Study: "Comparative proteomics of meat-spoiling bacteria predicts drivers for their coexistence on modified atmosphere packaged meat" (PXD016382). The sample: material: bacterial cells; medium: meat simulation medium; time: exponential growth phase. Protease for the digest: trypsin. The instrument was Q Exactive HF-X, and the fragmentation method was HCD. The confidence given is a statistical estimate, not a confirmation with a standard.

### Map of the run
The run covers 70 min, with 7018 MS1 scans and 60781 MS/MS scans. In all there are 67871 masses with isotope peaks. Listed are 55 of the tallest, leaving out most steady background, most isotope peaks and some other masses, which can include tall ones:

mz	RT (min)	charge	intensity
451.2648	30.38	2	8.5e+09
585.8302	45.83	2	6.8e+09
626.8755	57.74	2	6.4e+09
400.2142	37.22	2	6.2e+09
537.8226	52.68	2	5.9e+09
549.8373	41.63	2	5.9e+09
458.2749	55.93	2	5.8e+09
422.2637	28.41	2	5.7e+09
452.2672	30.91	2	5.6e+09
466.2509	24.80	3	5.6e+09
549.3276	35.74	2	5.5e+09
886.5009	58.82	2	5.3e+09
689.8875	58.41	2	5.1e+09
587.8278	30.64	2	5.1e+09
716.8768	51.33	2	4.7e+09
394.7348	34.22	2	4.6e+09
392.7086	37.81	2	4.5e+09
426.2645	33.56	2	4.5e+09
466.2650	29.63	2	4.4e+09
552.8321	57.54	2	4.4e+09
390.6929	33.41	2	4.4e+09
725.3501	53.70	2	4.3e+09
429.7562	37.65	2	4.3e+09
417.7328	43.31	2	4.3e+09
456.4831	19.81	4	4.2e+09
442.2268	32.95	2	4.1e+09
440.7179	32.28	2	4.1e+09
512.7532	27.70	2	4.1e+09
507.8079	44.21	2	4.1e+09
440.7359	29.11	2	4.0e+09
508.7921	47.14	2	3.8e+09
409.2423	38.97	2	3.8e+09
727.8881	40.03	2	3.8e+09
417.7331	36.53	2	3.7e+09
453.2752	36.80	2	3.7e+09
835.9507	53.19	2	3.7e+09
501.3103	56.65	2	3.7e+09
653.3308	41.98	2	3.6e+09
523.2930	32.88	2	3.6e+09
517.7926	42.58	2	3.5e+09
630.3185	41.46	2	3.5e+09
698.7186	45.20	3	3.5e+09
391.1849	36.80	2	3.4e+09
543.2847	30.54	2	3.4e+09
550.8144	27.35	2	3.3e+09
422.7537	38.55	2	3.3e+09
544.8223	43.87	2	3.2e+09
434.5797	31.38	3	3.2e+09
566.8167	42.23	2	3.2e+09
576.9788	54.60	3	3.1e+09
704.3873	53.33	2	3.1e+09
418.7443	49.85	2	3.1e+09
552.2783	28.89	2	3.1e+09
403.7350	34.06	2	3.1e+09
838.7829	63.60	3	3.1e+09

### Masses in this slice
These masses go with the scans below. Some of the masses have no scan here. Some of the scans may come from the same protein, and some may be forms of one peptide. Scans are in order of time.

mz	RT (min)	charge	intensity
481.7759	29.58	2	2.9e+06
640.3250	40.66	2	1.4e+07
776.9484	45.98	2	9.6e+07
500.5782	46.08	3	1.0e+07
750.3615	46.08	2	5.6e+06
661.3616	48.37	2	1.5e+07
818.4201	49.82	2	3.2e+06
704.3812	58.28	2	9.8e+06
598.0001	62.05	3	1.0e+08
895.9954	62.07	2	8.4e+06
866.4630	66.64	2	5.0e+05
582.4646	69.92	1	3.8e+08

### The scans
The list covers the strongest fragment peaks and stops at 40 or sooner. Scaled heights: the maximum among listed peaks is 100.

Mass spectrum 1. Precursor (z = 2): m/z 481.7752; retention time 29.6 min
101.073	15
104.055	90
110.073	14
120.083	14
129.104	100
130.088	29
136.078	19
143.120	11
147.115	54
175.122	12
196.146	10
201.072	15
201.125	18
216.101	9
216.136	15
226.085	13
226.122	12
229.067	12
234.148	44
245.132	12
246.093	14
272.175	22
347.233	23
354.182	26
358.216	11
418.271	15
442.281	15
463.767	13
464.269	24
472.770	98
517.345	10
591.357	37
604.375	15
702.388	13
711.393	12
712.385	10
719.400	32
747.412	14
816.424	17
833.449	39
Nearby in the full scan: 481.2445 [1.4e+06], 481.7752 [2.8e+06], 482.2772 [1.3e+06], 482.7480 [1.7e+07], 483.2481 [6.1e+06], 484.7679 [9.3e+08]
Hits:
1) QDKPFLSK, secure, 99%
Assigned peaks: 147.115 (y1) | 234.148 (y2) | 347.233 (y3) | 591.357 (y5) | 129.104 (y1-H2O) | 130.088 (y1-NH3) | 216.136 (y2-H2O) | 226.085 (b2-H2O) | 354.182 (b3-H2O) | 226.122 (b4-H2O++) | 711.393 (b6-H2O) | 101.073 (a1) | 216.101 (a2) | 472.770 (precursor-H2O++) | 201.125 (LS internal) | 245.132 (PF internal) | 358.216 (PFL internal) | 120.083 (imm(F))
Looks chimeric with: MNDSVATVK/2 at m/z 482.75, with 246.093 (b2) | 418.271 (y4) | 517.345 (y5) | 604.375 (y6) | 719.400 (y7) | 833.449 (y8)

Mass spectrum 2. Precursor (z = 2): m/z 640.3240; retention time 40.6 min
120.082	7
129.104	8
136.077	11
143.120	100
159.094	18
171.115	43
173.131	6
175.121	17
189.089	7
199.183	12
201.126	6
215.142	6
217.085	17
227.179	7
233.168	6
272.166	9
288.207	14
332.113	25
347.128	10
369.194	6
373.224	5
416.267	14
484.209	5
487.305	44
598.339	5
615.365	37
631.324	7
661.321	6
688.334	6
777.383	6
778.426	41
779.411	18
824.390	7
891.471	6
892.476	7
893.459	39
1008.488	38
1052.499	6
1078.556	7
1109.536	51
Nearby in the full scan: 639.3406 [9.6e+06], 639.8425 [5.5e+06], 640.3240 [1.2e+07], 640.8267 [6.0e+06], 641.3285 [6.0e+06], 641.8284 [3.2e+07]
Hits:
1) GITDDYQAQLR, secure, 99%
Assigned peaks: 175.121 (y1) | 288.207 (y2) | 416.267 (y3) | 487.305 (y4) | 615.365 (y5) | 778.426 (y6) | 893.459 (y7) | 1008.488 (y8) | 1109.536 (y9) | 171.115 (b2) | 272.166 (b3) | 598.339 (y5-NH3) | 484.209 (b5-H2O) | 143.120 (a2) | 631.324 (precursor-H2O++) | 189.089 (TD-CO internal) | 215.142 (IT internal) | 217.085 (TD internal) | 332.113 (TDD internal) | 136.077 (imm(Y))

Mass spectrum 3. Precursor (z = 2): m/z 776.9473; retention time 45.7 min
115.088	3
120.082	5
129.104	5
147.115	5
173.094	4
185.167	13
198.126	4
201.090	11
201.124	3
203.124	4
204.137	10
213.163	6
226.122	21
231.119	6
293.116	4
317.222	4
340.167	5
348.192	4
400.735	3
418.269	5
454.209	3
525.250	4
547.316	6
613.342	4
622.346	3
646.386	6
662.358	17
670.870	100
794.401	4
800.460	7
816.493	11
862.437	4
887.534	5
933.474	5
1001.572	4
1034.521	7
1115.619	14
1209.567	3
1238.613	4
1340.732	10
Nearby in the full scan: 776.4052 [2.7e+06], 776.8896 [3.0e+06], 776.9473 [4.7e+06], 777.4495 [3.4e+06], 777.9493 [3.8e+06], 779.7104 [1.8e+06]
Hits:
1) IVPQNNAGLVETLGK, secure, 99%
Assigned peaks: 147.115 (y1) | 204.137 (y2) | 317.222 (y3) | 418.269 (y4) | 547.316 (y5) | 646.386 (y6) | 816.493 (y8) | 887.534 (y9) | 1001.572 (y10) | 1115.619 (y11) | 622.346 (y12++) | 1340.732 (y13) | 670.870 (y13++) | 213.163 (b2) | 129.104 (y1-H2O) | 613.342 (y12-H2O++) | 662.358 (y13-NH3++) | 185.167 (a2) | 198.126 (PQ-CO internal) | 226.122 (PQ internal) | 340.167 (PQN internal) | 454.209 (PQNN internal) | 525.250 (PQNNA internal)
Looks chimeric with: AELGFTADSVNVSNK/2 at m/z 776.40, with 201.090 (b2) | 348.192 (y3) | 862.437 (y8) | 933.474 (y9) | 1034.521 (y10) | 1238.613 (y12)

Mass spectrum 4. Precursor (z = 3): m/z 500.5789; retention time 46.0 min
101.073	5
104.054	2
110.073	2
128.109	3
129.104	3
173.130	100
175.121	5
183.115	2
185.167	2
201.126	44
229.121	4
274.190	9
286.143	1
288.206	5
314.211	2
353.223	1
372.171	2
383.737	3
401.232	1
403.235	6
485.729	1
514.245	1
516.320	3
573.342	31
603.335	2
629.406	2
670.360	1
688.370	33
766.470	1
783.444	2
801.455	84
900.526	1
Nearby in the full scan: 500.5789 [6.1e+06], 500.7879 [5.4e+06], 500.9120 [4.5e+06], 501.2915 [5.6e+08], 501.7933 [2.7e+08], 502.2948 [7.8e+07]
Hits:
1) MDILGHDDPTMVR, probable, 90%
Assigned peaks: 175.121 (y1) | 274.190 (y2) | 603.335 (y5) | 485.729 (y8++) | 514.245 (y9++) | 104.054 (imm(M)) | 110.073 (imm(H))
Looks chimeric with: TVLDGIEVR/2 at m/z 501.29, with 201.126 (b2) | 314.211 (b3) | 403.235 (y3) | 516.320 (y4) | 573.342 (y5) | 688.370 (y6) | 801.455 (y7) | 900.526 (y8)

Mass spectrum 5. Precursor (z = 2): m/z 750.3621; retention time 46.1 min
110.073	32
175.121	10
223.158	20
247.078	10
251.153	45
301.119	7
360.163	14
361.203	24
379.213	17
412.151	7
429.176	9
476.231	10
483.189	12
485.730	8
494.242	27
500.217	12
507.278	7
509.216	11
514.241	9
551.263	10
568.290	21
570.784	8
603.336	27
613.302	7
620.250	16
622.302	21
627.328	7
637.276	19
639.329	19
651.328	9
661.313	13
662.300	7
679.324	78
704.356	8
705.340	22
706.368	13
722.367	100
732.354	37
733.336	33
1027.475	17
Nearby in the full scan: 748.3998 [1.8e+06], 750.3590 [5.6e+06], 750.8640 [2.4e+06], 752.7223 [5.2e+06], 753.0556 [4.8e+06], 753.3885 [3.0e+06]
Same neutral mass as scan 4, in a different charge state and at about the same time. Recurring here: scan 4's y1, y5, y8++ and y9++.
Hits:
1) MDILGHDDPTMVR, secure, 99%
Assigned peaks: 175.121 (y1) | 603.336 (y5) | 485.730 (y8++) | 1027.475 (y9) | 514.241 (y9++) | 570.784 (y10++) | 627.328 (y11++) | 247.078 (b2) | 360.163 (b3) | 110.073 (imm(H))

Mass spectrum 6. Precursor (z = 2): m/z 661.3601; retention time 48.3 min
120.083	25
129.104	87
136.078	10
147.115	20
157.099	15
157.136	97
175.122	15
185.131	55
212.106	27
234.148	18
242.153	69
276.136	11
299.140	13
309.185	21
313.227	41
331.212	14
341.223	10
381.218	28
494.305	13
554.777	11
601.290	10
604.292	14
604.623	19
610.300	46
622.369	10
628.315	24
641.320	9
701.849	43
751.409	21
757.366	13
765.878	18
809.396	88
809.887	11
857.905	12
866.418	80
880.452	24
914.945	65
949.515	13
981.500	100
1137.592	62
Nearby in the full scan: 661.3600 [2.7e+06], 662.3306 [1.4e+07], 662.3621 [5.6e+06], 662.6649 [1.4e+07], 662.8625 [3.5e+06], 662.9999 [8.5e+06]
Hits:
1) ALGVTEEQIFSK, secure, 99%
Assigned peaks: 147.115 (y1) | 234.148 (y2) | 381.218 (y3) | 494.305 (y4) | 622.369 (y5) | 751.409 (y6) | 880.452 (y7) | 981.500 (y8) | 1137.592 (y10) | 185.131 (b2) | 242.153 (b3) | 341.223 (b4) | 129.104 (y1-H2O) | 157.136 (a2) | 313.227 (a4) | 157.099 (GV internal) | 120.083 (imm(F))

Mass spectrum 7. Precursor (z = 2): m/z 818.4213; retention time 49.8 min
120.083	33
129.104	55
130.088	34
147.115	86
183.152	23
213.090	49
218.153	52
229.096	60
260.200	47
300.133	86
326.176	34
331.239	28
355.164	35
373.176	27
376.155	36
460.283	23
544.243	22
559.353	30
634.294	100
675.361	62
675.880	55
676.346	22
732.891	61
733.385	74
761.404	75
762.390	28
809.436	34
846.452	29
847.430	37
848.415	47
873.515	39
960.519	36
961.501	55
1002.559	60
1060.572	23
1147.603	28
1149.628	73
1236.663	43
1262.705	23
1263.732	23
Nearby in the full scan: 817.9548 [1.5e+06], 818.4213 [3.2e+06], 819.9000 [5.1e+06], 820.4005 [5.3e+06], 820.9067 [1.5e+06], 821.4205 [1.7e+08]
Hits:
1) LPDYSVITADN[Deamidated]ADIK, favoured, 80%
2) something else, outside chance, 20%
Assigned peaks: 147.115 (y1) | 260.200 (y2) | 848.415 (y8) | 961.501 (y9) | 1060.572 (y10) | 1147.603 (y11) | 326.176 (b3) | 960.519 (b9) | 129.104 (y1-H2O) | 130.088 (y1-NH3) | 183.152 (a2) | 376.155 (PDY internal)

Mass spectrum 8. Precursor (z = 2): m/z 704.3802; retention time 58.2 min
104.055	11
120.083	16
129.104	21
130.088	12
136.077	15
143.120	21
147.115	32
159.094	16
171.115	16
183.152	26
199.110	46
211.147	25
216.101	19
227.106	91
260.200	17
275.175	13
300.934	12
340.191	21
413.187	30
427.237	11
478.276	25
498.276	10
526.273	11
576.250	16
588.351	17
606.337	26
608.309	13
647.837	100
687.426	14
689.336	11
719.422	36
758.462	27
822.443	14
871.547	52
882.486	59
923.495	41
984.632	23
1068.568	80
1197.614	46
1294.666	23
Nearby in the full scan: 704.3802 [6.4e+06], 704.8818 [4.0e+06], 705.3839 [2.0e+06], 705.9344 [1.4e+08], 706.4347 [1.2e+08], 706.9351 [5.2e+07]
Hits:
1) IPEWYIQSMLK, secure, 99%
Assigned peaks: 147.115 (y1) | 260.200 (y2) | 478.276 (y4) | 606.337 (y5) | 719.422 (y6) | 882.486 (y7) | 1068.568 (y8) | 1197.614 (y9) | 1294.666 (y10) | 647.837 (y10++) | 211.147 (b2) | 340.191 (b3) | 526.273 (b4) | 689.336 (b5) | 129.104 (y1-H2O) | 130.088 (y1-NH3) | 183.152 (a2) | 498.276 (a4) | 199.110 (PE-CO internal) | 216.101 (QS internal) | 227.106 (PE internal) | 413.187 (PEW internal) | 576.250 (PEWY internal) | 104.055 (imm(M)) | 136.077 (imm(Y)) | 159.094 (imm(W))
Looks chimeric with: GITNVTTIFADGAK/2 at m/z 704.39, with 171.115 (b2) | 275.175 (y3) | 608.309 (y6) | 822.443 (y8) | 923.495 (y9)

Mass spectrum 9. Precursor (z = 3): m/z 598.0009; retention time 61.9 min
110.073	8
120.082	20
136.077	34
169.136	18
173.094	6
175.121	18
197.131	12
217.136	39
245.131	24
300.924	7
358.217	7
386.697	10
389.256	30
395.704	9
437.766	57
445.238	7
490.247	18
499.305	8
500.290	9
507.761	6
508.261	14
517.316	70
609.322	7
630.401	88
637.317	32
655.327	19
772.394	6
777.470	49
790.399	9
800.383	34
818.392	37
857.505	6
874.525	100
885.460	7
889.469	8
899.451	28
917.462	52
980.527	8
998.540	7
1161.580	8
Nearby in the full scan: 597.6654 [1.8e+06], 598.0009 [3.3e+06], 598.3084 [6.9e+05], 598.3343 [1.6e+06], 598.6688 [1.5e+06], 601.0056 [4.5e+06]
Hits:
1) EAGLHFYVPFLQTIR as its M+1 isotope, secure, 99%
Assigned peaks: 175.121 (y1) | 389.256 (y3) | 517.316 (y4) | 630.401 (y5) | 777.470 (y6) | 874.525 (y7) | 437.766 (y7++) | 508.261 (b5) | 655.327 (b6) | 818.392 (b7) | 917.462 (b8) | 507.761 (b9++) | 1161.580 (b10) | 499.305 (y4-H2O) | 500.290 (y4-NH3) | 857.505 (y7-NH3) | 490.247 (b5-H2O) | 637.317 (b6-H2O) | 800.383 (b7-H2O) | 899.451 (b8-H2O) | 173.094 (a2) | 790.399 (a7) | 889.469 (a8) | 169.136 (VP-CO internal) | 197.131 (VP internal) | 217.136 (PF-CO internal) | 245.131 (PF internal) | 358.217 (PFL internal) | 110.073 (imm(H)) | 120.082 (imm(F)) | 136.077 (imm(Y))

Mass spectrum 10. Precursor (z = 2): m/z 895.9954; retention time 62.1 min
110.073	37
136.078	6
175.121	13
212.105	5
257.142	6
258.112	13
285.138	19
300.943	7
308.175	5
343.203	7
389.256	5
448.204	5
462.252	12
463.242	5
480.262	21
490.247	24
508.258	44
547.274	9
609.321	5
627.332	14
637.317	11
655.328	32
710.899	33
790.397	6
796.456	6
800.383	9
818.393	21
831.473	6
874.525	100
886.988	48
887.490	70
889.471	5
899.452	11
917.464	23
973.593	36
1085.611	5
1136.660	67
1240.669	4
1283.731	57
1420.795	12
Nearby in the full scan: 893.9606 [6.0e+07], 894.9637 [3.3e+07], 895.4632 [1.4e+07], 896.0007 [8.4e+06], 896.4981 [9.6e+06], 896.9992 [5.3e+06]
Hits:
1) EAGLHFYVPFLQTIR, secure, 99%
Assigned peaks: 175.121 (y1) | 389.256 (y3) | 874.525 (y7) | 973.593 (y8) | 1136.660 (y9) | 1283.731 (y10) | 1420.795 (y11) | 710.899 (y11++) | 831.473 (y14++) | 258.112 (b3) | 508.258 (b5) | 655.328 (b6) | 818.393 (b7) | 917.464 (b8) | 490.247 (b5-H2O) | 637.317 (b6-H2O) | 800.383 (b7-H2O) | 899.452 (b8-H2O) | 480.262 (a5) | 627.332 (a6) | 790.397 (a7) | 889.471 (a8) | 886.988 (precursor-H2O++) | 887.490 (precursor-NH3++) | 257.142 (HF-CO internal) | 285.138 (HF internal) | 308.175 (GLH internal) | 343.203 (LQT internal) | 448.204 (HFY internal) | 547.274 (HFYV internal) | 110.073 (imm(H)) | 136.078 (imm(Y))

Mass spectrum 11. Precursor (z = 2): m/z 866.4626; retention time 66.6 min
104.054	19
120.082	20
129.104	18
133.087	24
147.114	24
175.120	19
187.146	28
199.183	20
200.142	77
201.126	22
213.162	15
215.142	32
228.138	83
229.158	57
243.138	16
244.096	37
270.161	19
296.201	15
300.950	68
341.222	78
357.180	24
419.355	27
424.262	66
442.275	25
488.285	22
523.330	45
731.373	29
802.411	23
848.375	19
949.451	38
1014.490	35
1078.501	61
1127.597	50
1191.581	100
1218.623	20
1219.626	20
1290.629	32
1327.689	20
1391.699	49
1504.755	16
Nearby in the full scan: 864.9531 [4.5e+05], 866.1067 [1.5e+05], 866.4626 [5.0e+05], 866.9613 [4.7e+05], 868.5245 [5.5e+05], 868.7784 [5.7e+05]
Hits:
1) NLLTVLEM[Oxidation]ANEALER, secure, 99%
Assigned peaks: 175.120 (y1) | 488.285 (y4) | 731.373 (y6) | 802.411 (y7) | 949.451 (y8) | 1078.501 (y9) | 1191.581 (y10) | 1290.629 (y11) | 1391.699 (y12) | 228.138 (b2) | 341.222 (b3) | 442.275 (b4) | 1014.490 (y9-CH4SO) | 1327.689 (y12-CH4SO) | 424.262 (b4-H2O) | 523.330 (b5-H2O) | 200.142 (a2) | 187.146 (LT-CO internal) | 201.126 (TV internal) | 213.162 (VL internal) | 215.142 (LT internal) | 243.138 (LE internal) | 244.096 (NE internal) | 104.054 (imm(M))

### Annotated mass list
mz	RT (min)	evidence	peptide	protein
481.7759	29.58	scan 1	QDKPFLSK	polC
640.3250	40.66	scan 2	GITDDYQAQLR	polC
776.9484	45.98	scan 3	IVPQNNAGLVETLGK	SPFH domain-containing protein (A0ABS7V524)
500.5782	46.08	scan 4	MDILGHDDPTMVR	polC
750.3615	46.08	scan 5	MDILGHDDPTMVR	polC
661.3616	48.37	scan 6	ALGVTEEQIFSK	polC
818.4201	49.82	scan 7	LPDYSVITADN[Deamidated]ADIK (uncertain)	SPFH domain-containing protein (A0ABS7V524), if the peptide is right
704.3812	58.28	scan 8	IPEWYIQSMLK	polC
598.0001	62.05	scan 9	EAGLHFYVPFLQTIR as its M+1 isotope	SPFH domain-containing protein (A0ABS7V524)
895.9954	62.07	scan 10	EAGLHFYVPFLQTIR	SPFH domain-containing protein (A0ABS7V524)
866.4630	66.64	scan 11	NLLTVLEM[Oxidation]ANEALER	polC
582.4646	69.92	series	likely an ethoxylated polymer, one of a series with steps of C2H4O	-

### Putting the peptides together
- Scans 1, 2, 4, 5, 6, 8 and 11: 6 peptides of DNA polymerase III PolC-type (polC, A0AB35G065). These scans cover residues 1088-1100, 1129-1140, 1233-1243, 1247-1257, 1332-1346 and 1393-1400 of its 1437 residues.
- Scans 3, 9 and 10: 2 peptides of SPFH domain-containing protein (KIJ07_06450, A0ABS7V524). These scans cover residues 6-20 and 26-40 of its 271 residues. Scan 7 may belong here too.